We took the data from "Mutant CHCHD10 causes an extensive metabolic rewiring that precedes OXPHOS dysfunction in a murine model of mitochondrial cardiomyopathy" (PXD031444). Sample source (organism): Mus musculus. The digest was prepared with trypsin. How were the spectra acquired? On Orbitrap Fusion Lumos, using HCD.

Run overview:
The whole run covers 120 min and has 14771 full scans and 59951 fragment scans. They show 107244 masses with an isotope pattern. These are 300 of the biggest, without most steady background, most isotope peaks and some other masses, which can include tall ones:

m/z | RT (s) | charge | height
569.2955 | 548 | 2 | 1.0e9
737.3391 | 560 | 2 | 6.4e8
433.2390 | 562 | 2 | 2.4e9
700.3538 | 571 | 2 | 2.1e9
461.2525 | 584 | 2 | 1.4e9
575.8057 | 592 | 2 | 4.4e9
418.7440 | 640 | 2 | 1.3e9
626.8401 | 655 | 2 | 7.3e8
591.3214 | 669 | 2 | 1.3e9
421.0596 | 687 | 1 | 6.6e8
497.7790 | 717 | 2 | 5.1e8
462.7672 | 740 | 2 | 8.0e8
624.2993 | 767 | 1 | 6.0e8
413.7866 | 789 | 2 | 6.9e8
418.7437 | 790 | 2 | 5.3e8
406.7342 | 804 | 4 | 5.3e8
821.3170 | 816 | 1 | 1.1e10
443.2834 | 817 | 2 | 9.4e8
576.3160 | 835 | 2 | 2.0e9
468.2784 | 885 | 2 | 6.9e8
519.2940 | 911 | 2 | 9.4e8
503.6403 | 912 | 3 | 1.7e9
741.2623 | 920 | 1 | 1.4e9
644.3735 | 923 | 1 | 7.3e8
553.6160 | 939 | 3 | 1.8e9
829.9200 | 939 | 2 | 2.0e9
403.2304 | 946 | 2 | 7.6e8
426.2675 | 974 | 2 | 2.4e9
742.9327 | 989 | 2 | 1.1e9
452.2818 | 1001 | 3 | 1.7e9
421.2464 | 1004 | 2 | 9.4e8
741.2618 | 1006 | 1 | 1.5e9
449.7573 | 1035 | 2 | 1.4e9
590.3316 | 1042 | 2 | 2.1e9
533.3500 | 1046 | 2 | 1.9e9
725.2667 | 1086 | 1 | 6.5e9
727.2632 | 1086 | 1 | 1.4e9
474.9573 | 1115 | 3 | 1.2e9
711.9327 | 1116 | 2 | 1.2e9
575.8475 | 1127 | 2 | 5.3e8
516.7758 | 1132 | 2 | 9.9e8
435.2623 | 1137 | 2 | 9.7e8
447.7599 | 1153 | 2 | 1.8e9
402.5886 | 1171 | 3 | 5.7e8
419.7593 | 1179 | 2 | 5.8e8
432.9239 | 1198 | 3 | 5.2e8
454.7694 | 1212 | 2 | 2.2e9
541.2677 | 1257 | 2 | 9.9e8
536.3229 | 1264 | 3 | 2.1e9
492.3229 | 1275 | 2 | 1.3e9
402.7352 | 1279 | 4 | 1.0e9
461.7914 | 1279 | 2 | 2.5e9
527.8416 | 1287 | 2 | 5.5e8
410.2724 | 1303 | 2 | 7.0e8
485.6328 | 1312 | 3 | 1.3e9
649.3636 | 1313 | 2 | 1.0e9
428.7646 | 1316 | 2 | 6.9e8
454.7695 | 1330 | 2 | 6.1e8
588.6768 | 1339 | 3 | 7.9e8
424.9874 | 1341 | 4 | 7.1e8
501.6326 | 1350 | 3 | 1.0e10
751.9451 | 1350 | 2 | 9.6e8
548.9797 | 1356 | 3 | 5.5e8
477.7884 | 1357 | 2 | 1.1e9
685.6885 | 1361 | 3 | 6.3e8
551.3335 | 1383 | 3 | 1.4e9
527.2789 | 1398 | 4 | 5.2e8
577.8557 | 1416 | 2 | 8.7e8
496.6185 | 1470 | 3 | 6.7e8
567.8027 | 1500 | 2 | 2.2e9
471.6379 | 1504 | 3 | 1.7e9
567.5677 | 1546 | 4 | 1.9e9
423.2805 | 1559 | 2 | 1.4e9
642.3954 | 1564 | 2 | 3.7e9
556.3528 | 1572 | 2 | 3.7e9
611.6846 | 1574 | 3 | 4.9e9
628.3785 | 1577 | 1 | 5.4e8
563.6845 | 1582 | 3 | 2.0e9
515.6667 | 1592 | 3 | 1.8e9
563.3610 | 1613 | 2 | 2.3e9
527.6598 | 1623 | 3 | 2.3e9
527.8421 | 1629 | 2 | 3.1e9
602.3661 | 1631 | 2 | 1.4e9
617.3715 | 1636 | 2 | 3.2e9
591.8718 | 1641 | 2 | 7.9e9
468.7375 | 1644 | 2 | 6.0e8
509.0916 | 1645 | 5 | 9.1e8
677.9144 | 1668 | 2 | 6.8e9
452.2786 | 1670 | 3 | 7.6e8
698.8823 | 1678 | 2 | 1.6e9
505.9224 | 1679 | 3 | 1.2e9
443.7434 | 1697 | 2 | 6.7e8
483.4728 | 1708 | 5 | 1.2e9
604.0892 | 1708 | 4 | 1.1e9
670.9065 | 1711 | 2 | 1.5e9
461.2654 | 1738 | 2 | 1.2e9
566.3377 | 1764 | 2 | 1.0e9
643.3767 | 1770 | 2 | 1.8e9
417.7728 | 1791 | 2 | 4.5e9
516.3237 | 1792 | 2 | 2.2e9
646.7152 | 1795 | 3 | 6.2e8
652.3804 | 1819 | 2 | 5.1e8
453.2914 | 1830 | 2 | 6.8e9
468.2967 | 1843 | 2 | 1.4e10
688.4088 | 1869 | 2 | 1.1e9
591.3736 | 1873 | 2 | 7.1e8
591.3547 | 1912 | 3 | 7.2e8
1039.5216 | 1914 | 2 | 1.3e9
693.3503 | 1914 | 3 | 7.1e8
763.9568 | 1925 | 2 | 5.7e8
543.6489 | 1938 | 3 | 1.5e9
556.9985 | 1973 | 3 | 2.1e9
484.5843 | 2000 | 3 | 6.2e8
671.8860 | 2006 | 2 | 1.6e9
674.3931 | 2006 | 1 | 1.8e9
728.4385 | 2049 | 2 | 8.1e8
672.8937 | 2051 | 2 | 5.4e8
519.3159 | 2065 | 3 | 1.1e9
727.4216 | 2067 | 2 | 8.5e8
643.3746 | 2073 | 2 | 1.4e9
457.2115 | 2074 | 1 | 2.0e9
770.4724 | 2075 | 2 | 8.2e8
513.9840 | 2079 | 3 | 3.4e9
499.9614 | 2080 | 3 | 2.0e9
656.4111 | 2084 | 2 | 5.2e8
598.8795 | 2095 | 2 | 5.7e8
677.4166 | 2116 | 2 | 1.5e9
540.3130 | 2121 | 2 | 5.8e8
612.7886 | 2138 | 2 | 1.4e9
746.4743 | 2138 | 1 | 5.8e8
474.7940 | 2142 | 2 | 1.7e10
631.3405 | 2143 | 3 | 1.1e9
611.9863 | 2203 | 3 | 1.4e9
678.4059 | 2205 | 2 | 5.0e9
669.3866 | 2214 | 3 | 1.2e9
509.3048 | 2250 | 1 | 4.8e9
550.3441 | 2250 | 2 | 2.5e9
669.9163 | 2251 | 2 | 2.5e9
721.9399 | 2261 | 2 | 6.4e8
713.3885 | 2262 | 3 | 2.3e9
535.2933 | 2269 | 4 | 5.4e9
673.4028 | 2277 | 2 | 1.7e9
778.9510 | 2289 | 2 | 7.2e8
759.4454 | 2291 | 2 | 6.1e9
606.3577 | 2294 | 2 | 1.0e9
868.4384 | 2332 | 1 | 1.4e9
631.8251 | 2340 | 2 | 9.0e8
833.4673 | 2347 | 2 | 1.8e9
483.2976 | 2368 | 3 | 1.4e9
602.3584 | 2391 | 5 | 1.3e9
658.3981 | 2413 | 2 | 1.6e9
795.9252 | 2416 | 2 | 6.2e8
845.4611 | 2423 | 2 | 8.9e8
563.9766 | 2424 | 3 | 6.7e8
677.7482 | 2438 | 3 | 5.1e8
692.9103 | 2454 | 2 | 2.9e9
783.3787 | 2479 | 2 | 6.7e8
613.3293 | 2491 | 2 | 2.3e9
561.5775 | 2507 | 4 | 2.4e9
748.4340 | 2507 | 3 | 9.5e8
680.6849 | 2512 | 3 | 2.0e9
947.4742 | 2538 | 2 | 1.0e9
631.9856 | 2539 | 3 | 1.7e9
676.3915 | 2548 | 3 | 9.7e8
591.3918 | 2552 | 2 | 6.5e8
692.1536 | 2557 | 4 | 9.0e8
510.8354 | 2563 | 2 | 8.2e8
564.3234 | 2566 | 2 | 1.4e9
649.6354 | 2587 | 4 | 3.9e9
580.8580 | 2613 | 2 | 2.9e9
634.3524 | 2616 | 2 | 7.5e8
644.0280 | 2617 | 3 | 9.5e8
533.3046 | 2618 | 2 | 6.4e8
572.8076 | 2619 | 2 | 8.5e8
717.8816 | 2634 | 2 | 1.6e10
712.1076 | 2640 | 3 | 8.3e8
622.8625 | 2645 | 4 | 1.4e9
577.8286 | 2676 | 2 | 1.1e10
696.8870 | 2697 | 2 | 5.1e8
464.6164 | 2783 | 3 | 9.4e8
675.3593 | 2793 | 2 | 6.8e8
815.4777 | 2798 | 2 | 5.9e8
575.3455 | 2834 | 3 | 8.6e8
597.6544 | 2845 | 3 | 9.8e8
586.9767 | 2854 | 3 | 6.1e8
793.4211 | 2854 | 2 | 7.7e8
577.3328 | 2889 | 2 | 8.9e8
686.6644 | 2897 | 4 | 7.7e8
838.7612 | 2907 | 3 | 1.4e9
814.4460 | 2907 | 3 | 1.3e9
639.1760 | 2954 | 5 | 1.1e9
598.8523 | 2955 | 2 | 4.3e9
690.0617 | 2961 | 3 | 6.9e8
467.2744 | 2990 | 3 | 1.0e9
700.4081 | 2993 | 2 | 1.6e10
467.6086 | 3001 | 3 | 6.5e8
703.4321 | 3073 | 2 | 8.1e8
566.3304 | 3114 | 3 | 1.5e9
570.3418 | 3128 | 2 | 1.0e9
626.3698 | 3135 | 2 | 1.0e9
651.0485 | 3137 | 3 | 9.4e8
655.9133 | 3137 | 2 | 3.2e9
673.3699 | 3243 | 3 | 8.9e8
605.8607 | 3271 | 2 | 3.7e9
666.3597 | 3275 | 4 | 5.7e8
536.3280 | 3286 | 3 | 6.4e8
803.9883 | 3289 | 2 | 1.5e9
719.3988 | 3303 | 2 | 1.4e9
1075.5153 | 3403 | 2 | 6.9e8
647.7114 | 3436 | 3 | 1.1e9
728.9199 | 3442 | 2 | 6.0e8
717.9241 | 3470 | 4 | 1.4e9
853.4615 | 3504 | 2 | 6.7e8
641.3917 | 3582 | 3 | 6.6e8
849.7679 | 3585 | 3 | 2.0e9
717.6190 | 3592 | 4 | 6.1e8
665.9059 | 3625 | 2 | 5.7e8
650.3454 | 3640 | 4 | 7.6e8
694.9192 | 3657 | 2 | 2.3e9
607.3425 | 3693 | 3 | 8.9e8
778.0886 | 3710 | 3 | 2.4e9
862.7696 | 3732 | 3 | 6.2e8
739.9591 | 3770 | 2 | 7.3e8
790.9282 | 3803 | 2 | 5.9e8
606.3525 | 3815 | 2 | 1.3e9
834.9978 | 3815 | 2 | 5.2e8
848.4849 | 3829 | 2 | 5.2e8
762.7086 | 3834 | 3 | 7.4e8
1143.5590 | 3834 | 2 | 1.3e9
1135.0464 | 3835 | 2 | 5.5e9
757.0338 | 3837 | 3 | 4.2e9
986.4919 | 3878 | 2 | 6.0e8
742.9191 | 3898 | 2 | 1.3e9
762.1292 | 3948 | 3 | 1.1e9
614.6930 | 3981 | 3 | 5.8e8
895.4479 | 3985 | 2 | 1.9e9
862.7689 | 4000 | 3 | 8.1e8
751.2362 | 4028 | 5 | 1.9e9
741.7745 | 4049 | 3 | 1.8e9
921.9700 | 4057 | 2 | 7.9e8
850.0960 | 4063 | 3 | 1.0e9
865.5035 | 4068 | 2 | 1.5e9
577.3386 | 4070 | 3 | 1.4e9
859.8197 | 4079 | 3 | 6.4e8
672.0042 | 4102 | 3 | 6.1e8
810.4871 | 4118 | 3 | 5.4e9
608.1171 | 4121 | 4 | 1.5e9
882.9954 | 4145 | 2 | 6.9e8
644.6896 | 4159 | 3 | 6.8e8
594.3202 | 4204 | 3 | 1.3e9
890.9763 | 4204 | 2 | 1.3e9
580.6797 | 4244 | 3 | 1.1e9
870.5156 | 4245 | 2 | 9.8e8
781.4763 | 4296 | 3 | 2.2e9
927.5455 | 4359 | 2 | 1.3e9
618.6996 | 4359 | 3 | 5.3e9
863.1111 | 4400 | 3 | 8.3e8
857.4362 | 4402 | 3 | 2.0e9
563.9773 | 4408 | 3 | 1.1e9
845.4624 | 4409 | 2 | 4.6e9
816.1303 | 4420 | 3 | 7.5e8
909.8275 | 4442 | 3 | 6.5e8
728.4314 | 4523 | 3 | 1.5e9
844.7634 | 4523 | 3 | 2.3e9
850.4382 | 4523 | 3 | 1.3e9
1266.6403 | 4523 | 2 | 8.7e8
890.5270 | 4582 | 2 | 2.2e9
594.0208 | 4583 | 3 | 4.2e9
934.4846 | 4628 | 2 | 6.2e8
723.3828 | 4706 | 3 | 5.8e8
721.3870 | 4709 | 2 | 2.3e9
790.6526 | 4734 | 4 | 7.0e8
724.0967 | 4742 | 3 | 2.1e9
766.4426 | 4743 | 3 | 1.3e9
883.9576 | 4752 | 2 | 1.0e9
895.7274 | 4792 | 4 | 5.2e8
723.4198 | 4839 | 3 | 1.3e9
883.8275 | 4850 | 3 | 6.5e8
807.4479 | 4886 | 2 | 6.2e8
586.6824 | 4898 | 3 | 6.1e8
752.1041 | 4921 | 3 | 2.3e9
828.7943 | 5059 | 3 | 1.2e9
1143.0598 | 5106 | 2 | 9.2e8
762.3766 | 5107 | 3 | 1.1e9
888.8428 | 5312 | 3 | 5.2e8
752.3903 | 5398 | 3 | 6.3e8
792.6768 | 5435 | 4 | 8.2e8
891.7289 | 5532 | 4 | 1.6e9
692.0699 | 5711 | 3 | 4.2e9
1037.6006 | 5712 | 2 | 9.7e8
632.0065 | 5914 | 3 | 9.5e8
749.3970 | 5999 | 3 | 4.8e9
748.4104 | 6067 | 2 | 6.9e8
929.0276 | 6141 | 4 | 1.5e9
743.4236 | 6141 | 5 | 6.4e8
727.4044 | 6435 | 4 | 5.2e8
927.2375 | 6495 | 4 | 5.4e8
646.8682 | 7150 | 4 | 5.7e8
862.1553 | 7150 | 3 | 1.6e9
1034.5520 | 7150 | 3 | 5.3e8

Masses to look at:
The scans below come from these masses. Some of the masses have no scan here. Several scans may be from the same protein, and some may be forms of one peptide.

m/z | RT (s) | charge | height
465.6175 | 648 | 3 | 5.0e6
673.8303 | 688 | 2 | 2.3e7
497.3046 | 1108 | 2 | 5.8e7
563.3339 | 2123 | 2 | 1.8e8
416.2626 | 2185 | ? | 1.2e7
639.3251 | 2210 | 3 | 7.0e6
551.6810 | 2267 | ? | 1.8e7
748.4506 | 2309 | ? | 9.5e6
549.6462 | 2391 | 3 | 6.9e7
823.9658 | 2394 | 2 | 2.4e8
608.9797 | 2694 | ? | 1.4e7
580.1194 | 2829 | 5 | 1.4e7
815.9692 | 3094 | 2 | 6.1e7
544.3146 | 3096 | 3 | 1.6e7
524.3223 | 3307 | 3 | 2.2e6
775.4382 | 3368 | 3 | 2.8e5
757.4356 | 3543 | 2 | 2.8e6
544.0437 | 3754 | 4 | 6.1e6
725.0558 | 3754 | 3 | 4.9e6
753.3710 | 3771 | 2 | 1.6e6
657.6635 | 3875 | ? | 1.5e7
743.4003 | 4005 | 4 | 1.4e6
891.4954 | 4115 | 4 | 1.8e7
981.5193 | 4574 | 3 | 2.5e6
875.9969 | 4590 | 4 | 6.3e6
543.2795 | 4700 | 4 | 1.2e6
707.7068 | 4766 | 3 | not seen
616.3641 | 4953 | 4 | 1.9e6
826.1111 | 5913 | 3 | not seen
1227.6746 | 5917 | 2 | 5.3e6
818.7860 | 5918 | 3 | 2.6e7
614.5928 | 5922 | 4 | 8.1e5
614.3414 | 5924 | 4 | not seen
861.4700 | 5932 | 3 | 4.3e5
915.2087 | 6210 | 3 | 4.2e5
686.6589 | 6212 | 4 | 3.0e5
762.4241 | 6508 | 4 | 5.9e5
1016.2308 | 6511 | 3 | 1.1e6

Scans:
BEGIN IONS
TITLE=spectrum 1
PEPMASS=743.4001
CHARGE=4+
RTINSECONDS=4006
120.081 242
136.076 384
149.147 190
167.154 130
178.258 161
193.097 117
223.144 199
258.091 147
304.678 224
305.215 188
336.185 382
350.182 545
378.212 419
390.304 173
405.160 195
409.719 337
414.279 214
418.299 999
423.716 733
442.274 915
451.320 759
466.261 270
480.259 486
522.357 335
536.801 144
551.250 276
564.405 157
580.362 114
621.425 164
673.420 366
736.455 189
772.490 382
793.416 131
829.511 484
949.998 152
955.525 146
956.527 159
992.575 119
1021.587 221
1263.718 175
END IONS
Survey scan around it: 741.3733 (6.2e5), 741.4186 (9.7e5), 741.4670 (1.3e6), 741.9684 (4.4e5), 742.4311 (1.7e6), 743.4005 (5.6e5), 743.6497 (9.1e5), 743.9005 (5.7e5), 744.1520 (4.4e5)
ID: [+304.2071]-HPC[+57.0215]FIIAEIGQNHQGDIDVAK[+304.2071]
Reliability: confident
Other possibilities: none in contention
Peak assignments: 120.081 Imm-F | 258.091 int PC[+57.0215] | 305.215 whole tag | 350.182 b3++ | 405.160 int PC[+57.0215]F | 414.279 a1 | 423.716 b4++ | 442.274 b1 | 451.320 y1 | 480.259 b5++ | 522.357 y2 | 536.801 b6++ | 621.425 y3 | 736.455 y4 | 793.416 y12++ | 949.998 y15++ | 1021.587 y7

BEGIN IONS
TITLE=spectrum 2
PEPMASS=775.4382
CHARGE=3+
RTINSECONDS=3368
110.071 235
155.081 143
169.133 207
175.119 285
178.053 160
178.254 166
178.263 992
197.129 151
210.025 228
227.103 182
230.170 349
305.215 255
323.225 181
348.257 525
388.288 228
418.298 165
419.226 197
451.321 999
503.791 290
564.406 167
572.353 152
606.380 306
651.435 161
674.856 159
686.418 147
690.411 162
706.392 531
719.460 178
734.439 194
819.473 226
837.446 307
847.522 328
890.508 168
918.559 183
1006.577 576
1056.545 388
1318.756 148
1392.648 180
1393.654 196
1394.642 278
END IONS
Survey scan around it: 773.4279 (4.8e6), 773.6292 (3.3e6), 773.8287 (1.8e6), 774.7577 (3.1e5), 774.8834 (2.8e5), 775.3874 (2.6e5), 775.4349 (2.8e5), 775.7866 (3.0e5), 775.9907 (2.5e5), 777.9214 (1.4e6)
ID: [+304.2071]-ISTLQANSQAPEESIK[+304.2071]
Reliability: confident
Other possibilities: none in contention
Peak assignments: 305.215 whole tag | 418.298 b1 | 451.321 y1 | 503.791 y6++ | 564.406 y2 | 606.380 b3 | 651.435 y3 | 719.460 b4 | 847.522 b5 | 918.559 b6 | 1006.577 y6

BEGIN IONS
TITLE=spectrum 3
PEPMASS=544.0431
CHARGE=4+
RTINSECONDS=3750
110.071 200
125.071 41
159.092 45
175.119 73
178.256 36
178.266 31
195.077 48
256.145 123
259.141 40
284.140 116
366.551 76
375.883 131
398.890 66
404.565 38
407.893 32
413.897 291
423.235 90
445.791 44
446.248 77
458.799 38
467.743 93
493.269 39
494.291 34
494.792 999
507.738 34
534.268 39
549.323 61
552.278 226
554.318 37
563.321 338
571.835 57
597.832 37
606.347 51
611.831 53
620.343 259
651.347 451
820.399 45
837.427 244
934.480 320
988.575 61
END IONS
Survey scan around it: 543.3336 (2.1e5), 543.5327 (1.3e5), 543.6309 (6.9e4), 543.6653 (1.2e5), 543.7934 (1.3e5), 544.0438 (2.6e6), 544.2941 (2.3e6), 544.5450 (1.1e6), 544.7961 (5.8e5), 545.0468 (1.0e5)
ID: [+304.2071]-RLEGIDHNPWVEFTR
Reliability: confident
Other possibilities: none in contention
Peak assignments: 110.071 Imm-H | 159.092 Imm-W | 175.119 y1 | 256.145 int PW-CO | 259.141 y2-NH3 | 284.140 int PW | 375.883 b7+++ | 413.897 b8+++ | 423.235 y3 | 446.248 b9+++ | 467.743 y7++ | 494.792 b6++ | 534.268 y4-H2O | 552.278 y4 | 554.318 b7-H2O++ | 563.321 b7++ | 611.831 b8-NH3++ | 620.343 b8++ | 651.347 y5 | 820.399 y6-NH3 | 837.427 y6 | 934.480 y7 | 988.575 b6

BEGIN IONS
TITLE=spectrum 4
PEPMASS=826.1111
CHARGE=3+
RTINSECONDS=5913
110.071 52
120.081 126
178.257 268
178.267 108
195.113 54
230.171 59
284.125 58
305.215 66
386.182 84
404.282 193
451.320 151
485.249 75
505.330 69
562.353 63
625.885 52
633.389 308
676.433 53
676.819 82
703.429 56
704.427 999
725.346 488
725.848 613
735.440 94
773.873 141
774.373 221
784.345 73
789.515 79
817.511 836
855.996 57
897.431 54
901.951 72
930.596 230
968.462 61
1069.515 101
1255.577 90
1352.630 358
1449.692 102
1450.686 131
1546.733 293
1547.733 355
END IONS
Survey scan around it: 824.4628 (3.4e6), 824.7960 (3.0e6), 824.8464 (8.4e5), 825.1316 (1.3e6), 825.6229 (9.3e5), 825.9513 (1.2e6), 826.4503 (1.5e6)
ID: [+304.2071]-VTGAALIPPPGETALASLGQASE plus a sodium ion in place of a proton (+21.982 Da), site not determined
Reliability: probable
Other possibilities: none in contention
Peak assignments: 195.113 int PP | 284.125 int PGE | 305.215 whole tag | 404.282 b1 | 505.330 b2 | 562.353 b3 | 633.389 b4 | 676.433 a5 | 704.427 b5 | 784.345 y8 | 789.515 a6 | 817.511 b6 | 897.431 y9 | 930.596 b7 | 968.462 y10 | 1069.515 y11 | 1255.577 y13 | 1352.630 y14 | 1449.692 y15 | 1450.686 y15 iso1 | 1546.733 y16 | 1547.733 y16 iso1

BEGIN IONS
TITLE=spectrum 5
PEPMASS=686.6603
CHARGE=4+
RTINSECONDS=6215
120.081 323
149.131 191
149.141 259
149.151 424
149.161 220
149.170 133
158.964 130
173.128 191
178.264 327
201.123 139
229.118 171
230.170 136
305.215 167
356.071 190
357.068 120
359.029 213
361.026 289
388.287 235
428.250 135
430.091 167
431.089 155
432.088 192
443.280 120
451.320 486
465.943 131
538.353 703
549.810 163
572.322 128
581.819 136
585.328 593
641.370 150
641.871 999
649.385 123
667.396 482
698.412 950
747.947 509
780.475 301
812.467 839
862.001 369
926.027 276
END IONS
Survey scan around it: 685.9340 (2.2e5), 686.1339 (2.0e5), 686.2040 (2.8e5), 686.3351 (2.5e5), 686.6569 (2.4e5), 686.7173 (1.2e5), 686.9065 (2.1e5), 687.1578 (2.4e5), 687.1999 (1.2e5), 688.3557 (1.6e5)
ID: [+304.2071]-MDDK[+304.2071]ALLVEVQLLESK[+304.2071]
Reliability: confident
Other possibilities: none in contention
Peak assignments: 201.123 int VE-CO | 229.118 int VE | 305.215 whole tag | 451.320 y1 | 538.353 y2 | 549.810 b4++ | 585.328 b5++ | 641.871 b6++ | 649.385 y3-H2O | 667.396 y3 | 698.412 b7++ | 747.947 b8++ | 780.475 y4 | 812.467 b9++ | 862.001 b10++ | 926.027 b11++

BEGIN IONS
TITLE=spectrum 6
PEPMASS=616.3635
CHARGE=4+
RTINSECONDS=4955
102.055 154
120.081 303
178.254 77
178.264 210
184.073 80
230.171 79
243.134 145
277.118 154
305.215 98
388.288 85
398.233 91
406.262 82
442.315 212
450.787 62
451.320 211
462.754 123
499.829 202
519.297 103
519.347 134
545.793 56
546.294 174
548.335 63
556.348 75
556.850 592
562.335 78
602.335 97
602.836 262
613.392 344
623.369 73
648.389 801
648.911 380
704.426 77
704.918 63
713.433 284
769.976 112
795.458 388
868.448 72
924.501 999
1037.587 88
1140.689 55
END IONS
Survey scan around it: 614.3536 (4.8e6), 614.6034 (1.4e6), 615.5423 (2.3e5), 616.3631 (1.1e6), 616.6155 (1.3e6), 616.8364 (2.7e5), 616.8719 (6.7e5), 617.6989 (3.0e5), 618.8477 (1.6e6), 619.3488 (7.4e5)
ID: [+304.2071]-TLEFELEALNDK[+304.2071]K[+304.2071]
Reliability: confident
Other possibilities: none in contention
Peak assignments: 102.055 Imm-E | 120.081 Imm-F | 243.134 int LE | 277.118 int EF | 305.215 whole tag | 406.262 b1 | 442.315 y2++ | 451.320 y1 | 499.829 y3++ | 519.347 b2 | 548.335 y4-NH3++ | 556.850 y4++ | 613.392 y5++ | 648.389 b3 | 648.911 y6++ | 704.426 y7-H2O++ | 704.918 y7-NH3++ | 713.433 y7++ | 769.976 y8++ | 795.458 b4 | 924.501 b5 | 1037.587 b6

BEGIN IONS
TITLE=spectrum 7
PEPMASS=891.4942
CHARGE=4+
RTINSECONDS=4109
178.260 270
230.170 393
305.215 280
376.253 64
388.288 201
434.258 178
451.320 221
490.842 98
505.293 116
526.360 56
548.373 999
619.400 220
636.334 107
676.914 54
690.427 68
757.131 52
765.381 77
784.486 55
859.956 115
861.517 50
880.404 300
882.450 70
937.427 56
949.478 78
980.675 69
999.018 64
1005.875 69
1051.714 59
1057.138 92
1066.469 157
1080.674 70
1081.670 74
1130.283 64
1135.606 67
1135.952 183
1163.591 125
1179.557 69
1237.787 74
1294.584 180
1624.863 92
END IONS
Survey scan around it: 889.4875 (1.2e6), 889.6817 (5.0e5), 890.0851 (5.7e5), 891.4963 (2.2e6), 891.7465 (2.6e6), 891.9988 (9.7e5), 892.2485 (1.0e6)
ID: [+304.2071]-EAMEDGEIDGNK[+304.2071]VTLDWAK[+304.2071]PK[+304.2071]
Reliability: confident
Other possibilities: none in contention
Peak assignments: 305.215 whole tag | 434.258 b1 | 451.320 y1 | 490.842 y3++ | 505.293 b2 | 526.360 y4++ | 548.373 y2 | 619.400 y5++ | 636.334 b3 | 676.914 y6++ | 690.427 int WAK[+304.2071] | 757.131 y12+++ | 765.381 b4 | 880.404 b5 | 937.427 b6 | 949.478 b12++ | 980.675 y3 | 999.018 b13++ | 1005.875 b19+++ | 1051.714 y4 | 1066.469 b7 | 1163.591 b16++ | 1179.557 b8 | 1237.787 y5 | 1294.584 b9

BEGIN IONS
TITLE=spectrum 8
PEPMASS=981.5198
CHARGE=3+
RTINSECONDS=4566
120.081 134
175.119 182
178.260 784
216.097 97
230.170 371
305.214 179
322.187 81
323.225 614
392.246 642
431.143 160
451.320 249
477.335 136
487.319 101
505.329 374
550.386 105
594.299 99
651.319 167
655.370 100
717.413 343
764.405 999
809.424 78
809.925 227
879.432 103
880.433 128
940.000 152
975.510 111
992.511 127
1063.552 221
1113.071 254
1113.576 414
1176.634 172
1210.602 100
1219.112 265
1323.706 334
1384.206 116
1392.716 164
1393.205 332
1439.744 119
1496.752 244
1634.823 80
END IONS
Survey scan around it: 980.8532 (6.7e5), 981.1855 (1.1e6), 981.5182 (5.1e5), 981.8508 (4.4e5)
ID: none found

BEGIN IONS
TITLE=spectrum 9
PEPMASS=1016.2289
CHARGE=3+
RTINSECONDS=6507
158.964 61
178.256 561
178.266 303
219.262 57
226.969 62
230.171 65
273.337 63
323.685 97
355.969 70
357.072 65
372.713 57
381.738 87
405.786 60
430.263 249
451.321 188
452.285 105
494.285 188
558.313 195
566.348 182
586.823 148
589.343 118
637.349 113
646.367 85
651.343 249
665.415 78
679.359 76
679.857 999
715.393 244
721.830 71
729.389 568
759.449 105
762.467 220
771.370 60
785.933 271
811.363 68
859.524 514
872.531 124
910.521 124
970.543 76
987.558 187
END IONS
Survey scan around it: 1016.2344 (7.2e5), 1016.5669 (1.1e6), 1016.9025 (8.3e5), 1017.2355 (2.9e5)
ID: [+304.2071]-FHGILDQGEGVLIIFDEPPVDK[+304.2071]
Reliability: confident
Other possibilities: none in contention
Peak assignments: 323.685 b3++ | 381.738 y4++ | 430.263 y5++ | 451.321 y1 | 452.285 b1 | 494.285 b6++ | 558.313 b7++ | 566.348 y2 | 586.823 b8++ | 589.343 b2 | 646.367 b3 | 651.343 b9++ | 665.415 y3 | 679.857 b10++ | 729.389 b11++ | 759.449 b4 | 762.467 y4 | 785.933 b12++ | 859.524 y5 | 872.531 b5 | 987.558 b6

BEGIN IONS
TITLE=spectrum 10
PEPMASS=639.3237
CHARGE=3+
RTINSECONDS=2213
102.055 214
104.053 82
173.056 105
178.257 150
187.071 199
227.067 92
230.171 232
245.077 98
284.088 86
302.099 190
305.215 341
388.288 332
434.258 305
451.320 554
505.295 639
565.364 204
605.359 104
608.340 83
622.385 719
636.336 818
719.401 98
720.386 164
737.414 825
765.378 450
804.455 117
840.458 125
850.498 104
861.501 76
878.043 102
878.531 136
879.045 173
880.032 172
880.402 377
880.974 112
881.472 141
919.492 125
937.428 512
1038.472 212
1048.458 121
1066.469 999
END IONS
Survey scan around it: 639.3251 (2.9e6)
Against scan 7, this peptide measures about 1647.00 Da lighter. Recurring here: scan 7's b1, b2, b3, b4, b5, b6, b7 and y1.
ID: [+304.2071]-EAMEDGEIDGNK[+304.2071]
Reliability: confident
Other possibilities: none in contention
Peak assignments: 102.055 Imm-E | 104.053 Imm-M | 173.056 int DG | 187.071 int GE | 227.067 int ED-H2O | 245.077 int ED | 284.088 int EDG-H2O | 302.099 int EDG | 305.215 whole tag | 434.258 b1 | 451.320 y1 | 505.295 b2 | 565.364 y2 | 605.359 y3-NH3 | 608.340 a3 | 622.385 y3 | 636.336 b3 | 719.401 y4-H2O | 720.386 y4-NH3 | 737.414 y4 | 765.378 b4 | 850.498 y5 | 880.402 b5 | 937.428 b6 | 1038.472 a7 | 1048.458 b7-H2O | 1066.469 b7

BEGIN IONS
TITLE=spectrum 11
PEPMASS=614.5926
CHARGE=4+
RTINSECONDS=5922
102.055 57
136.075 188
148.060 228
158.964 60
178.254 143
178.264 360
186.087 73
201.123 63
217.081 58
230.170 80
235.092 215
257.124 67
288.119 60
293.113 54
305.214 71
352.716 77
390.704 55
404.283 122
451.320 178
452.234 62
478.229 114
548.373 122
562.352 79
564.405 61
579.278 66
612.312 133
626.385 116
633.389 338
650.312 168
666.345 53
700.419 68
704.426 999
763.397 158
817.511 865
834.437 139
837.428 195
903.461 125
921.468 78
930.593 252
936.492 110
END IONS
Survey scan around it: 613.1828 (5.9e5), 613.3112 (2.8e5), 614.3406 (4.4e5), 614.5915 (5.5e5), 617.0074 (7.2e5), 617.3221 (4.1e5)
ID: [+304.2071]-VTGAALIPPPGETALASLGQASE with an M+1 precursor
Reliability: probable
Other possibilities: none in contention
Peak assignments: 102.055 Imm-E | 148.060 y1 | 186.087 int GQ | 201.123 int SL | 217.081 y2-H2O | 235.092 y2 | 257.124 int GQA | 288.119 y3-H2O | 305.214 whole tag | 404.283 b1 | 478.229 int PPPGE | 562.352 b3 | 579.278 int PPPGET | 633.389 b4 | 704.426 b5 | 817.511 b6 | 930.593 b7

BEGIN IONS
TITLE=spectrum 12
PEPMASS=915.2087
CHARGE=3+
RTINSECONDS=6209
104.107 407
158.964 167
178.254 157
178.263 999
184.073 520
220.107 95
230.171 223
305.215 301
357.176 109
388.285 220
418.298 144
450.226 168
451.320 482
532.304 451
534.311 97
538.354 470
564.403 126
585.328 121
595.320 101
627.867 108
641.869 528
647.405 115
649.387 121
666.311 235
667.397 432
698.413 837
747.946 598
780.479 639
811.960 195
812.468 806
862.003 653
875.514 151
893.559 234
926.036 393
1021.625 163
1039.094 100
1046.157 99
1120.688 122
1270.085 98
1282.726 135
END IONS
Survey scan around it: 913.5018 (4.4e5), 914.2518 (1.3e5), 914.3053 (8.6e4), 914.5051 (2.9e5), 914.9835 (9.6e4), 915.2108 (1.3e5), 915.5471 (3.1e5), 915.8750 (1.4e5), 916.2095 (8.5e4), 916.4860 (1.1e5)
Same neutral mass as scan 5, at another charge and at about the same time. The peaks in common include scan 5's b8++, b9++, b10++, b11++, y1, y2, y3 and y4.
ID: [+304.2071]-MDDK[+304.2071]ALLVEVQLLESK[+304.2071]
Reliability: confident
Other possibilities: none in contention
Peak assignments: 305.215 whole tag | 357.176 int EVQ | 451.320 y1 | 538.354 y2 | 585.328 b5++ | 641.869 b6++ | 649.387 y3-H2O | 666.311 b3 | 667.397 y3 | 698.413 b7++ | 747.946 b8++ | 780.479 y4 | 812.468 b9++ | 862.003 b10++ | 893.559 y5 | 926.036 b11++ | 1021.625 y6 | 1120.688 y7 | 1282.726 b6

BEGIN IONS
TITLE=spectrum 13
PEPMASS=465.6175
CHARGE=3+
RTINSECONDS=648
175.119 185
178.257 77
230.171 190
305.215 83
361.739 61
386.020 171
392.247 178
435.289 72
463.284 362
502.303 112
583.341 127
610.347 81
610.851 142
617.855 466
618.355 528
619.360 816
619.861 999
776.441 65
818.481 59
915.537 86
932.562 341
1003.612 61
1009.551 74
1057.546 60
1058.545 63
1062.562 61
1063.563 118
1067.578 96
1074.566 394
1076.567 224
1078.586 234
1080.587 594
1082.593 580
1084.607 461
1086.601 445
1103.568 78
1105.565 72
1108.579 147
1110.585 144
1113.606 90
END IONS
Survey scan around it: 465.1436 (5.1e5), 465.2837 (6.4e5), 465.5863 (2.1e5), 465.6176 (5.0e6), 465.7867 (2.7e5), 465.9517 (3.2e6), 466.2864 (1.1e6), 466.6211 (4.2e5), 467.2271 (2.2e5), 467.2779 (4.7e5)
ID: [+304.2071]-SAPGGGGK[+304.2071]R
Reliability: probable
Other possibilities: none in contention
Peak assignments: 175.119 y1 | 305.215 whole tag | 392.247 b1 | 435.289 a2 | 463.284 b2 | 502.303 y8++ | 818.481 y6-NH3 | 915.537 y7-NH3 | 932.562 y7

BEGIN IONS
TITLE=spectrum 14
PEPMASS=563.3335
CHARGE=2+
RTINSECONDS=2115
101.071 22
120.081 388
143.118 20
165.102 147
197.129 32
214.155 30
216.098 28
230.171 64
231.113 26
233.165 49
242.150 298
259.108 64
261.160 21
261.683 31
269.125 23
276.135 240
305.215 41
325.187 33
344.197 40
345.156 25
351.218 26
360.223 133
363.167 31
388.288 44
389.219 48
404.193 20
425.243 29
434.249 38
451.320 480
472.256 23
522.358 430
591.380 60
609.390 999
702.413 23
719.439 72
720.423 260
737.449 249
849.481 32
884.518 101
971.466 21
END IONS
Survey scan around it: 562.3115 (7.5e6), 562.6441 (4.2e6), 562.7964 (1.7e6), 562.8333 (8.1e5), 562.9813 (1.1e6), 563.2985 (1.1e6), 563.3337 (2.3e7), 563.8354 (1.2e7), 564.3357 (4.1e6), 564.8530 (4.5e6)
ID: AGIFQSAK[+304.2071]
Reliability: confident
Other possibilities: none in contention
Peak assignments: 101.071 a2 | 120.081 Imm-F | 214.155 a3 | 216.098 int QS | 233.165 int IF-CO | 242.150 b3 | 261.160 int IF | 276.135 int FQ | 305.215 whole tag | 345.156 int FQS-H2O | 360.223 y4-H2O++ | 363.167 int FQS | 389.219 b4 | 434.249 y5-NH3++ | 451.320 y1 | 522.358 y2 | 591.380 y3-H2O | 609.390 y3 | 719.439 y4-H2O | 720.423 y4-NH3 | 737.449 y4 | 884.518 y5

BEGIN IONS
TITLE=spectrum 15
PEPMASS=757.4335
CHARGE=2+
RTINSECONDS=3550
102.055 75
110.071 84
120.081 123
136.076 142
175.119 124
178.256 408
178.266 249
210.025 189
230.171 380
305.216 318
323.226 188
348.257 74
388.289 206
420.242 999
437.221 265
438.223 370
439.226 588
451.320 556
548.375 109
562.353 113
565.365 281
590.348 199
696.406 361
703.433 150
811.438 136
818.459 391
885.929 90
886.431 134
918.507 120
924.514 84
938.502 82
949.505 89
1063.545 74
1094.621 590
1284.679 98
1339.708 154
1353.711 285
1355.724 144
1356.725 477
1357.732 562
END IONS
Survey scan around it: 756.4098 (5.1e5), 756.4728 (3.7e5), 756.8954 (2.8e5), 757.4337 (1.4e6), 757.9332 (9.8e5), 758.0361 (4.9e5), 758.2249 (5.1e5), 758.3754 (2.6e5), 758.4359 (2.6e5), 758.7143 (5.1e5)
ID: [+304.2071]-N[+0.9840]GLLDMNK[+304.2071]
Reliability: confident
Other possibilities: none in contention
Peak assignments: 305.216 whole tag | 420.242 b1 | 451.320 y1 | 562.353 a3 | 565.365 y2 | 590.348 b3 | 696.406 y3 | 703.433 b4 | 811.438 y4 | 818.459 b5 | 924.514 y5 | 949.505 b6 | 1063.545 b7 | 1094.621 y7

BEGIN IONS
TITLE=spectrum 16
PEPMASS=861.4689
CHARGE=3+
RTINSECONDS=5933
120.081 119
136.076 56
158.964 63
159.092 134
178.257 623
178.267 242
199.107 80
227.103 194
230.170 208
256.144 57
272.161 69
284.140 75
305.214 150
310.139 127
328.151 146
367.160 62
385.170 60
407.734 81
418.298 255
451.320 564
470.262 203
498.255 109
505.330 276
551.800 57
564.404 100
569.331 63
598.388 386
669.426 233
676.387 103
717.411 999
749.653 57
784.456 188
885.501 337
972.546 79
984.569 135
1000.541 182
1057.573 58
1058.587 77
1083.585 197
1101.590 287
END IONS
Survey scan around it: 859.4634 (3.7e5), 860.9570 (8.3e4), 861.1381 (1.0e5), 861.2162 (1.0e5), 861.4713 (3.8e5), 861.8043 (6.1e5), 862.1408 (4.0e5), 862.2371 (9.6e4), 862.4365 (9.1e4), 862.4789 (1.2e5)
ID: [+304.2071]-LSPDPWTPETGLVTDAFK[+304.2071]
Reliability: confident
Other possibilities: none in contention
Peak assignments: 120.081 Imm-F | 159.092 Imm-W | 199.107 int TP | 227.103 int PE | 256.144 int PW-CO | 272.161 int TGL | 284.140 int PW | 305.214 whole tag | 310.139 int PDP | 328.151 int TPE | 385.170 int PETG | 418.298 b1 | 451.320 y1 | 498.255 int PETGL | 505.330 b2 | 569.331 y8-NH3++ | 598.388 y2 | 669.426 y3 | 717.411 b4 | 784.456 y4 | 885.501 y5 | 972.546 a6 | 984.569 y6 | 1000.541 b6 | 1083.585 b7-H2O | 1101.590 b7

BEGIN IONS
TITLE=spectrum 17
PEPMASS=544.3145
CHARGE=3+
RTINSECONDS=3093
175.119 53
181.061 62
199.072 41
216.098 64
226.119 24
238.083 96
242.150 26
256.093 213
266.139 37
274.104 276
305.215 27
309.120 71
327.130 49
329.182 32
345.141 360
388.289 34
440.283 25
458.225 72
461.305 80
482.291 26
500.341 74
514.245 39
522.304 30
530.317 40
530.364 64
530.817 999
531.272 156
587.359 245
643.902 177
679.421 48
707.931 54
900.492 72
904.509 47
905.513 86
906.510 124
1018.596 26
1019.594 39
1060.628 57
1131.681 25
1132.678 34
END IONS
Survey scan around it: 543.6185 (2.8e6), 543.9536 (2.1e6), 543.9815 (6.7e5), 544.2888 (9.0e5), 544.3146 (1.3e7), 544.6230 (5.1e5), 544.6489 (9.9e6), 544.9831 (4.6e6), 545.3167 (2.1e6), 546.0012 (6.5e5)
ID: [+42.0106]-SSGALLPK[+304.2071]PQMR
Reliability: confident
Other possibilities: none in contention
Peak assignments: 175.119 y1 | 199.072 b2-H2O | 216.098 int SGA | 226.119 int PQ | 242.150 int GAL | 256.093 b3-H2O | 266.139 y4++ | 274.104 b3 | 305.215 whole tag | 327.130 b4-H2O | 329.182 int SGAL | 345.141 b4 | 458.225 b5 | 482.291 y5++ | 514.245 y4-NH3 | 522.304 y6-NH3++ | 530.364 int PK[+304.2071] | 530.817 y6++ | 531.272 y4 | 587.359 y7++ | 643.902 y8++ | 679.421 y9++ | 707.931 y10++ | 1060.628 y6

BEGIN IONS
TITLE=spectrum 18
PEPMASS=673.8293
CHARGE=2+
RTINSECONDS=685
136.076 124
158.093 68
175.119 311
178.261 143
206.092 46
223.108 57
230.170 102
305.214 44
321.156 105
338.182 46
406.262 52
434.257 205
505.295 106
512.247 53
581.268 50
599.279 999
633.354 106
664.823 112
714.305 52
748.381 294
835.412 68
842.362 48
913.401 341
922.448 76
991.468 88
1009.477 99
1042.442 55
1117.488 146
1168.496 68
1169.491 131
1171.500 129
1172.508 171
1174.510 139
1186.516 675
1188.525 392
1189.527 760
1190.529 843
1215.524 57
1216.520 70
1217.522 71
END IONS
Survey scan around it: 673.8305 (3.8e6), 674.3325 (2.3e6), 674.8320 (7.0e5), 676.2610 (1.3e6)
ID: [+304.2071]-EAQDSSSYR
Reliability: confident
Other possibilities: none in contention
Peak assignments: 136.076 Imm-Y | 158.093 y1-NH3 | 175.119 y1 | 305.214 whole tag | 321.156 y2-NH3 | 338.182 y2 | 406.262 a1 | 434.257 b1 | 505.295 b2 | 512.247 y4 | 581.268 y5-H2O | 599.279 y5 | 633.354 b3 | 664.823 prec-H2O++ | 714.305 y6 | 748.381 b4 | 835.412 b5 | 842.362 y7 | 913.401 y8 | 922.448 b6 | 991.468 b7-H2O | 1009.477 b7

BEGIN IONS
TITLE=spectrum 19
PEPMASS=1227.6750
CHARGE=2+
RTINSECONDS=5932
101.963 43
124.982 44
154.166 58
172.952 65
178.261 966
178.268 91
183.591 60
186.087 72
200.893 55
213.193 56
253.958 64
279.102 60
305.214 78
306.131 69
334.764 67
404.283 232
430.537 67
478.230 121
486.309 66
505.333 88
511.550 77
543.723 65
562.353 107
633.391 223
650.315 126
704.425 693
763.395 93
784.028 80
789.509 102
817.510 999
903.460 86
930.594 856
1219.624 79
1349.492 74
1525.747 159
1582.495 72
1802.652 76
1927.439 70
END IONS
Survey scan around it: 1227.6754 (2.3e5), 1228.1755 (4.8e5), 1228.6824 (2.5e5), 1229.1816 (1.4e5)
Compared with scan 4, this peptide measures about 21.98 Da lighter. Recurring here: that scan's b1, b2, b3, b4, b5, b6 and b7.
ID: [+304.2071]-VTGAALIPPPGETALASLGQASE
Reliability: probable
Other possibilities: none in contention
Peak assignments: 186.087 int GQ | 305.214 whole tag | 306.131 y3 | 404.283 b1 | 478.230 int PPPGE | 505.333 b2 | 562.353 b3 | 633.391 b4 | 704.425 b5 | 817.510 b6 | 930.594 b7

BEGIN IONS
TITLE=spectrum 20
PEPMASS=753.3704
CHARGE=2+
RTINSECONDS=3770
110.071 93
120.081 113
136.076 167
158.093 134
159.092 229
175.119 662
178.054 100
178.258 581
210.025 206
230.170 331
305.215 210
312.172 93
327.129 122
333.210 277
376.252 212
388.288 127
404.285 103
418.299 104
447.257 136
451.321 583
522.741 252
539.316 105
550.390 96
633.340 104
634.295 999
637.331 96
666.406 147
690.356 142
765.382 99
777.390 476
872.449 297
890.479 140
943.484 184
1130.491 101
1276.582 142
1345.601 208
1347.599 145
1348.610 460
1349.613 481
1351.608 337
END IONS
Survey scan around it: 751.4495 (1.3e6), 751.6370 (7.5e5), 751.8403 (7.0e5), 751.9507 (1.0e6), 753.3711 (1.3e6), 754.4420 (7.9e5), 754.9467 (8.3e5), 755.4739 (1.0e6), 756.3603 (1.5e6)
ID: [+304.2071]-AYFADAWSDR
Reliability: confident
Other possibilities: none in contention
Peak assignments: 120.081 Imm-F | 136.076 Imm-Y | 158.093 y1-NH3 | 159.092 Imm-W | 175.119 y1 | 305.215 whole tag | 376.252 b1 | 539.316 b2 | 634.295 y5 | 872.449 b5 | 943.484 b6 | 1130.491 y9

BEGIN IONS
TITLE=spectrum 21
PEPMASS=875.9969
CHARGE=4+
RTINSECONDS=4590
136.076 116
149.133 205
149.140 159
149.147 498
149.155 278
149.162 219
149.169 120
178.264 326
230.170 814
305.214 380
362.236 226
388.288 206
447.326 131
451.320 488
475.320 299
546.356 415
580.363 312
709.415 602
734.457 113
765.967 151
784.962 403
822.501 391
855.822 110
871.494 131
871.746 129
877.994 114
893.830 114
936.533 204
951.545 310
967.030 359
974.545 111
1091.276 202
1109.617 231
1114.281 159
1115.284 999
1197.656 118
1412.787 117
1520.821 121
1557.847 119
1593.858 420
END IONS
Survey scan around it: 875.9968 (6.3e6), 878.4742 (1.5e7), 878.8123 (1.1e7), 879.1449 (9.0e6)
ID: [+304.2071]-GIAYIEFK[+304.2071]SEADAEK[+304.2071]NLEEK[+304.2071]
Reliability: confident
Other possibilities: none in contention
Peak assignments: 136.076 Imm-Y | 305.214 whole tag | 362.236 b1 | 447.326 a2 | 451.320 y1 | 475.320 b2 | 546.356 b3 | 580.363 y2 | 709.415 b4 | 765.967 b8++ | 784.962 y8++ | 822.501 b5 | 855.822 b15+++ | 871.494 prec-H2O++++ | 871.746 prec-NH3++++ | 877.994 y10++ | 893.830 b16+++ | 936.533 y5 | 951.545 b6 | 967.030 b12++ | 974.545 b18+++

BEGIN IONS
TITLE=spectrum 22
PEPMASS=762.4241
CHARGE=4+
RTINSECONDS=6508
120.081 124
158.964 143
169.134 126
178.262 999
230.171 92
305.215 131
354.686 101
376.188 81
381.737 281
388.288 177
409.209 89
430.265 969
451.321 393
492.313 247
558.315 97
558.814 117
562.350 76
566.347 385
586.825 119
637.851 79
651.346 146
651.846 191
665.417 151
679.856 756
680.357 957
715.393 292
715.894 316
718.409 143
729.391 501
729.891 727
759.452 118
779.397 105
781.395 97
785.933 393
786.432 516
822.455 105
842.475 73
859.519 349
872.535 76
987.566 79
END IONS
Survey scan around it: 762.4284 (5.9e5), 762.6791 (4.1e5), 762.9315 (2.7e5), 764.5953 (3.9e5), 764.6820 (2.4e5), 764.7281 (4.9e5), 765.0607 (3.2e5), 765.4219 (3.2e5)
Same neutral mass as scan 9, in a different charge state and at about the same time. The peaks in common include scan 9's b11++, b12++, y1, y2, y3, y4++, y5 and y5++.
ID: [+304.2071]-FHGILDQGEGVLIIFDEPPVDK[+304.2071]
Reliability: confident
Other possibilities: none in contention
Peak assignments: 120.081 Imm-F | 305.215 whole tag | 376.188 int IFD | 381.737 y4++ | 409.209 int PPVD | 430.265 y5++ | 451.321 y1 | 558.315 b7++ | 558.814 b7++ iso1 | 566.347 y2 | 586.825 b8++ | 651.346 b9++ | 651.846 b9++ iso1 | 665.417 y3 | 679.856 b10++ | 680.357 b10++ iso1 | 729.391 b11++ | 729.891 b11++ iso1 | 759.452 b4 | 785.933 b12++ | 786.432 b12++ iso1 | 842.475 b13++ | 859.519 y5 | 872.535 b5 | 987.566 b6

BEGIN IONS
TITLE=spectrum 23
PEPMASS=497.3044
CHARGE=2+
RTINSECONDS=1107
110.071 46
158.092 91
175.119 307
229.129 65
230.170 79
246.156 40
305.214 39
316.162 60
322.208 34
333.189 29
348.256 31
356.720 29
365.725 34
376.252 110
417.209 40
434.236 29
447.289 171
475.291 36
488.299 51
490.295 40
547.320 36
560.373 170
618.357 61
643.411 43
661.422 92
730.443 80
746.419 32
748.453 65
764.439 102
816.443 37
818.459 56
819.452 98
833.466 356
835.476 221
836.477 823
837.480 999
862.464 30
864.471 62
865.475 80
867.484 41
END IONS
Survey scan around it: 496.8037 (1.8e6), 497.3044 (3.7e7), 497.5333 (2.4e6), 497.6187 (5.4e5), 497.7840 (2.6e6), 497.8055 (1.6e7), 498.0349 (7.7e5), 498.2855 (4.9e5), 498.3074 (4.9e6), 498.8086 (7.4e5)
ID: [+304.2071]-AALTSAR
Reliability: confident
Other possibilities: none in contention
Peak assignments: 158.092 y1-NH3 | 175.119 y1 | 229.129 y2-NH3 | 246.156 y2 | 305.214 whole tag | 316.162 y3-NH3 | 333.189 y3 | 348.256 a1 | 376.252 b1 | 417.209 y4-NH3 | 434.236 y4 | 447.289 b2 | 488.299 prec-H2O++ | 547.320 y5 | 560.373 b3 | 618.357 y6 | 643.411 b4-H2O | 661.422 b4 | 730.443 b5-H2O | 748.453 b5

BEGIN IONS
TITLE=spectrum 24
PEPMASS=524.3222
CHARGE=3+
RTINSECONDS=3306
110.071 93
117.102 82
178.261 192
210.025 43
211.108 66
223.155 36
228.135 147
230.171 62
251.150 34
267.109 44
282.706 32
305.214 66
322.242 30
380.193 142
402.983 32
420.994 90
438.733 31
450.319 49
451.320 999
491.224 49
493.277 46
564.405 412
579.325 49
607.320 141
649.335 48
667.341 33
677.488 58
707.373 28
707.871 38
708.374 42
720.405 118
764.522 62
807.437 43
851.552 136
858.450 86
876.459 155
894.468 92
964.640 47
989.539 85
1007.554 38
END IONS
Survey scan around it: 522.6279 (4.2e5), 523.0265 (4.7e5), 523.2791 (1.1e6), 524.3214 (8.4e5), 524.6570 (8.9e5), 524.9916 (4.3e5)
ID: VQIEHISSLIK[+304.2071]
Reliability: confident
Other possibilities: none in contention
Peak assignments: 110.071 Imm-H | 211.108 b2-NH3 | 223.155 int HI-CO | 228.135 b2 | 251.150 int HI | 267.109 int EH | 282.706 y2++ | 305.214 whole tag | 380.193 int IEH | 438.733 b8-H2O++ | 451.320 y1 | 493.277 int IEHI | 564.405 y2 | 579.325 a5 | 607.320 b5 | 677.488 y3 | 720.405 b6 | 764.522 y4 | 807.437 b7 | 851.552 y5 | 876.459 b8-H2O | 894.468 b8 | 964.640 y6 | 989.539 b9-H2O | 1007.554 b9

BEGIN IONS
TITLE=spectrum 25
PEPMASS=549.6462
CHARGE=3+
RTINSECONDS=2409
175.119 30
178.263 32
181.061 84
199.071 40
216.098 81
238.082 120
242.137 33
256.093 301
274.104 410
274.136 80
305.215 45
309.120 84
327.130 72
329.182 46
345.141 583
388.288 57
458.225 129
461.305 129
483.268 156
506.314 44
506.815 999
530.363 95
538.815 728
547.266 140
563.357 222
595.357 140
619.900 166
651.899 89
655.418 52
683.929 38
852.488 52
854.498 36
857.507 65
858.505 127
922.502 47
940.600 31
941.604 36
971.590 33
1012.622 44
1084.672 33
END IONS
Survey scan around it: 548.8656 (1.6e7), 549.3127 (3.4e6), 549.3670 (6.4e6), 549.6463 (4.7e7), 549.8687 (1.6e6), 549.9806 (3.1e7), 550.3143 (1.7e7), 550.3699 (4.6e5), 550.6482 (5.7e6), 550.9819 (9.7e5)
Against scan 17, this peptide measures about 16.00 Da heavier. Recurring here: scan 17's b3, b4, b5 and y1. Shifted by that mass, divided by the ion's charge: scan 17's y4 to 547.266, y4++ to 274.136, y6++ to 538.815, y7++ to 595.357, y8++ to 651.899.
ID: [+42.0106]-SSGALLPK[+304.2071]PQM[+15.9949]R
Reliability: confident
Other possibilities: none in contention
Peak assignments: 175.119 y1 | 199.071 b2-H2O | 216.098 int SGA | 242.137 y4-CH4SO++ | 256.093 b3-H2O | 274.104 b3 | 274.136 y4++ | 305.215 whole tag | 327.130 b4-H2O | 329.182 int SGAL | 345.141 b4 | 458.225 b5 | 483.268 y4-CH4SO | 506.815 y6-CH4SO++ | 530.363 int PK[+304.2071] | 538.815 y6++ | 547.266 y4 | 563.357 y7-CH4SO++ | 595.357 y7++ | 619.900 y8-CH4SO++ | 651.899 y8++ | 1012.622 y6-CH4SO

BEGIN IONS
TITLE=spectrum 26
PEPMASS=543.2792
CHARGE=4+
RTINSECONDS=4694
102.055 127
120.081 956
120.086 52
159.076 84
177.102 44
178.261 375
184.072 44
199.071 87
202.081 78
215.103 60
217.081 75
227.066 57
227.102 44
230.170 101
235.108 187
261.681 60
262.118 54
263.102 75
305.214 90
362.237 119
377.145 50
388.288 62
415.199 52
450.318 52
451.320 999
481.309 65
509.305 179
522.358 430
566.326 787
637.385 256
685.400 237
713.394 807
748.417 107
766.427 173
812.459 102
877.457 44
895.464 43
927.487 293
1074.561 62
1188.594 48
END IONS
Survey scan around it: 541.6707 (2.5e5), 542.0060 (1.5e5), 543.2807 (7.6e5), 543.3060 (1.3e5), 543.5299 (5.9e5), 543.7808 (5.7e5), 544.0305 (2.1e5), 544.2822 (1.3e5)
ID: [+304.2071]-GFGFVDFNSEEDAK[+304.2071]
Reliability: confident
Other possibilities: none in contention
Peak assignments: 102.055 Imm-E | 120.081 Imm-F | 184.072 int NS-H2O | 199.071 int SE-H2O | 202.081 int NS | 215.103 int VD | 217.081 int SE | 235.108 int DF-CO | 261.681 y2++ | 262.118 int FN | 263.102 int DF | 305.214 whole tag | 362.237 b1 | 377.145 int DFN | 451.320 y1 | 481.309 a2 | 509.305 b2 | 522.358 y2 | 566.326 b3 | 637.385 y3 | 685.400 a4 | 713.394 b4 | 748.417 y4-H2O | 766.427 y4 | 812.459 b5 | 877.457 y5-H2O | 895.464 y5 | 927.487 b6 | 1074.561 b7 | 1188.594 b8

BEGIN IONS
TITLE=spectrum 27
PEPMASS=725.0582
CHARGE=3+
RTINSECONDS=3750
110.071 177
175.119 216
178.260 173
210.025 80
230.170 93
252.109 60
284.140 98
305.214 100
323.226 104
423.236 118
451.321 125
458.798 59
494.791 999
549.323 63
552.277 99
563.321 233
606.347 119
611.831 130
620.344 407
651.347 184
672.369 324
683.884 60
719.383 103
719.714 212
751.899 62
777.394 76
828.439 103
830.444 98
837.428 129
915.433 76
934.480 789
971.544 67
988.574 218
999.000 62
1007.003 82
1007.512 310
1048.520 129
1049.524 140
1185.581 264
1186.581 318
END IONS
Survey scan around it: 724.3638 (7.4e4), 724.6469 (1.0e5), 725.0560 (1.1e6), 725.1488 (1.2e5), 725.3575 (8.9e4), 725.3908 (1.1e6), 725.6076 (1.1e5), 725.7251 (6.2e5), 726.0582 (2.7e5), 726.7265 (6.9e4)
Same neutral mass as scan 3, in a different charge state and at about the same time. Shared peaks include that scan's b7++, b8++, y1, y3, y4, y5, y6 and y7.
ID: [+304.2071]-RLEGIDHNPWVEFTR
Reliability: confident
Other possibilities: none in contention
Peak assignments: 110.071 Imm-H | 175.119 y1 | 252.109 int HN | 284.140 int PW | 305.214 whole tag | 423.236 y3 | 494.791 b6++ | 552.277 y4 | 563.321 b7++ | 611.831 b8-NH3++ | 620.344 b8++ | 651.347 y5 | 719.383 prec-NH3+++ | 719.714 prec-NH3+++ iso1 | 837.428 y6 | 934.480 y7 | 971.544 b6-NH3 | 988.574 b6 | 1048.520 y8 | 1049.524 y8 iso1 | 1185.581 y9 | 1186.581 y9 iso1

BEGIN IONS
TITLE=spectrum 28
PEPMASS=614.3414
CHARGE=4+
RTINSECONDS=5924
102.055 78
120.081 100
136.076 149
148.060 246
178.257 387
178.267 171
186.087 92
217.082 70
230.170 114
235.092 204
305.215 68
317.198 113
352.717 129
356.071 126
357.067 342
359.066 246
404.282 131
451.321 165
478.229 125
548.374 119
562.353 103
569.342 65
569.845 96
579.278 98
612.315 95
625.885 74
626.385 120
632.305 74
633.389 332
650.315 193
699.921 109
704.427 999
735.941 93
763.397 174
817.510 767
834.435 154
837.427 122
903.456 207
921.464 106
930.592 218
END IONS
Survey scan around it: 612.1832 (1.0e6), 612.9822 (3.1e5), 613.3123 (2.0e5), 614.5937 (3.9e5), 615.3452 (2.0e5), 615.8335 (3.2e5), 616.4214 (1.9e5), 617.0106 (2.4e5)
The same neutral mass as scan 19, at another charge and at about the same time. Recurring here: scan 19's b1, b3, b4, b5, b6 and b7.
ID: [+304.2071]-VTGAALIPPPGETALASLGQASE
Reliability: probable
Other possibilities: none in contention
Peak assignments: 102.055 Imm-E | 148.060 y1 | 186.087 int GQ | 217.082 y2-H2O | 235.092 y2 | 305.215 whole tag | 404.282 b1 | 478.229 int PPPGE | 562.353 b3 | 579.278 int PPPGET | 633.389 b4 | 704.427 b5 | 817.510 b6 | 930.592 b7

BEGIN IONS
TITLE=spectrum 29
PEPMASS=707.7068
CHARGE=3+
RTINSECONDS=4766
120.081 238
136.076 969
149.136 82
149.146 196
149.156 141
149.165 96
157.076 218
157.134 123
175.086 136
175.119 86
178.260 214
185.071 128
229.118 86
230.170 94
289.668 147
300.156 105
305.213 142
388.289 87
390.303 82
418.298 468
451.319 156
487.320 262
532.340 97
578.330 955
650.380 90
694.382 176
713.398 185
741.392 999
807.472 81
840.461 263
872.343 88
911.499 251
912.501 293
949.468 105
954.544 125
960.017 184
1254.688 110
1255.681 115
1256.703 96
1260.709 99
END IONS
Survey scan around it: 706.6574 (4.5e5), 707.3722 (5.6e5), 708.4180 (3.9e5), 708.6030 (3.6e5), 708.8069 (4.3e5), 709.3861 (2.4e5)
ID: unidentified

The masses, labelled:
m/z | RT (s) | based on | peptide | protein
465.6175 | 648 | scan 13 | [+304.2071]-SAPGGGGK[+304.2071]R | Lasp1
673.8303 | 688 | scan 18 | [+304.2071]-EAQDSSSYR | Lasp1
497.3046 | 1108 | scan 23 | [+304.2071]-AALTSAR | Psmd11
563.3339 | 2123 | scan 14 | AGIFQSAK[+304.2071] | Cox6c
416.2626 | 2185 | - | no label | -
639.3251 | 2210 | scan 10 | [+304.2071]-EAMEDGEIDGNK[+304.2071] | Ncl
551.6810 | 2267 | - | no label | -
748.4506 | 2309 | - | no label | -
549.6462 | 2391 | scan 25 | [+42.0106]-SSGALLPK[+304.2071]PQM[+15.9949]R | Cox6c
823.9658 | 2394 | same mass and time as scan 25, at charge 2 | [+42.0106]-SSGALLPK[+304.2071]PQM[+15.9949]R | Cox6c
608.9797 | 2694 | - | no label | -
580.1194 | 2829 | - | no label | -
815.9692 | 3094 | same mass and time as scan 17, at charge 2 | [+42.0106]-SSGALLPK[+304.2071]PQMR | Cox6c
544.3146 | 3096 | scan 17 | [+42.0106]-SSGALLPK[+304.2071]PQMR | Cox6c
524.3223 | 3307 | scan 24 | VQIEHISSLIK[+304.2071] | Psmd11
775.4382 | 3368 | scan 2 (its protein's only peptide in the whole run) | [+304.2071]-ISTLQANSQAPEESIK[+304.2071] | Fhod3 (rests on one peptide)
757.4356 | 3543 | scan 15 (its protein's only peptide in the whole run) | [+304.2071]-N[+0.9840]GLLDMNK[+304.2071] | Eri3 (rests on one peptide)
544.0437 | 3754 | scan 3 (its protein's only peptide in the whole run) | [+304.2071]-RLEGIDHNPWVEFTR | Kyat1 (rests on one peptide)
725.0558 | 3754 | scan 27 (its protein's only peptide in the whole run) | [+304.2071]-RLEGIDHNPWVEFTR | Kyat1 (rests on one peptide)
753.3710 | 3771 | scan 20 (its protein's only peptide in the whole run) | [+304.2071]-AYFADAWSDR | Dbh (rests on one peptide)
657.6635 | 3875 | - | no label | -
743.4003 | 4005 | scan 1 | [+304.2071]-HPC[+57.0215]FIIAEIGQNHQGDIDVAK[+304.2071] | Nans
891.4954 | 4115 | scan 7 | [+304.2071]-EAMEDGEIDGNK[+304.2071]VTLDWAK[+304.2071]PK[+304.2071] | Ncl
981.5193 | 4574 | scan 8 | no label | -
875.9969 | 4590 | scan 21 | [+304.2071]-GIAYIEFK[+304.2071]SEADAEK[+304.2071]NLEEK[+304.2071] | Ncl
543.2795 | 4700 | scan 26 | [+304.2071]-GFGFVDFNSEEDAK[+304.2071] | Ncl
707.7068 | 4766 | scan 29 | no label | -
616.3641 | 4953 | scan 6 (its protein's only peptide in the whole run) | [+304.2071]-TLEFELEALNDK[+304.2071]K[+304.2071] | Itsn1 (rests on one peptide)
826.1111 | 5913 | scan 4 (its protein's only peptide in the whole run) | [+304.2071]-VTGAALIPPPGETALASLGQASE plus a sodium ion in place of a proton (+21.982 Da), site not determined | Ndufaf3 (rests on one peptide)
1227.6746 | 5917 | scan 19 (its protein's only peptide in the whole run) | [+304.2071]-VTGAALIPPPGETALASLGQASE | Ndufaf3 (rests on one peptide)
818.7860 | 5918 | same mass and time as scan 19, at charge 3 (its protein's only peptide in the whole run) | [+304.2071]-VTGAALIPPPGETALASLGQASE | Ndufaf3 (rests on one peptide)
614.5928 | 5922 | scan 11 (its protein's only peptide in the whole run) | [+304.2071]-VTGAALIPPPGETALASLGQASE with an M+1 precursor | Ndufaf3 (rests on one peptide)
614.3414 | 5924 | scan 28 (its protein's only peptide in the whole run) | [+304.2071]-VTGAALIPPPGETALASLGQASE | Ndufaf3 (rests on one peptide)
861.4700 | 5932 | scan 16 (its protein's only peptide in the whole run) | [+304.2071]-LSPDPWTPETGLVTDAFK[+304.2071] | Acsl3 (rests on one peptide)
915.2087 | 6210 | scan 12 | [+304.2071]-MDDK[+304.2071]ALLVEVQLLESK[+304.2071] | Psmd11
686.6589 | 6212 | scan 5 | [+304.2071]-MDDK[+304.2071]ALLVEVQLLESK[+304.2071] | Psmd11
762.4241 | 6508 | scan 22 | [+304.2071]-FHGILDQGEGVLIIFDEPPVDK[+304.2071] | Psmd11
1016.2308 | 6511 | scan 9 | [+304.2071]-FHGILDQGEGVLIIFDEPPVDK[+304.2071] | Psmd11

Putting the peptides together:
- Scans 5, 9, 12, 22, 23 and 24: 4 peptides of 26S proteasome non-ATPase regulatory subunit 11 (Psmd11, Q8BG32). These scans cover residues 160-175, 188-194, 345-355 and 374-395 of its 422 residues.
- Scans 7, 10, 21 and 26: 4 peptides of Nucleolin (Ncl, P09405). These scans cover residues 432-451, 608-621 and 625-645 of its 707 residues.
- Scans 13 and 18: 2 peptides of LIM and SH3 domain protein 1 (Lasp1, Q61792). These scans cover residues 145-153 and 200-208 of its 263 residues.
- Scans 14, 17 and 25: 2 peptides of Cytochrome c oxidase subunit 6C (Cox6c, Q9CPQ1). These scans cover residues 2-13 and 69-76 of its 76 residues.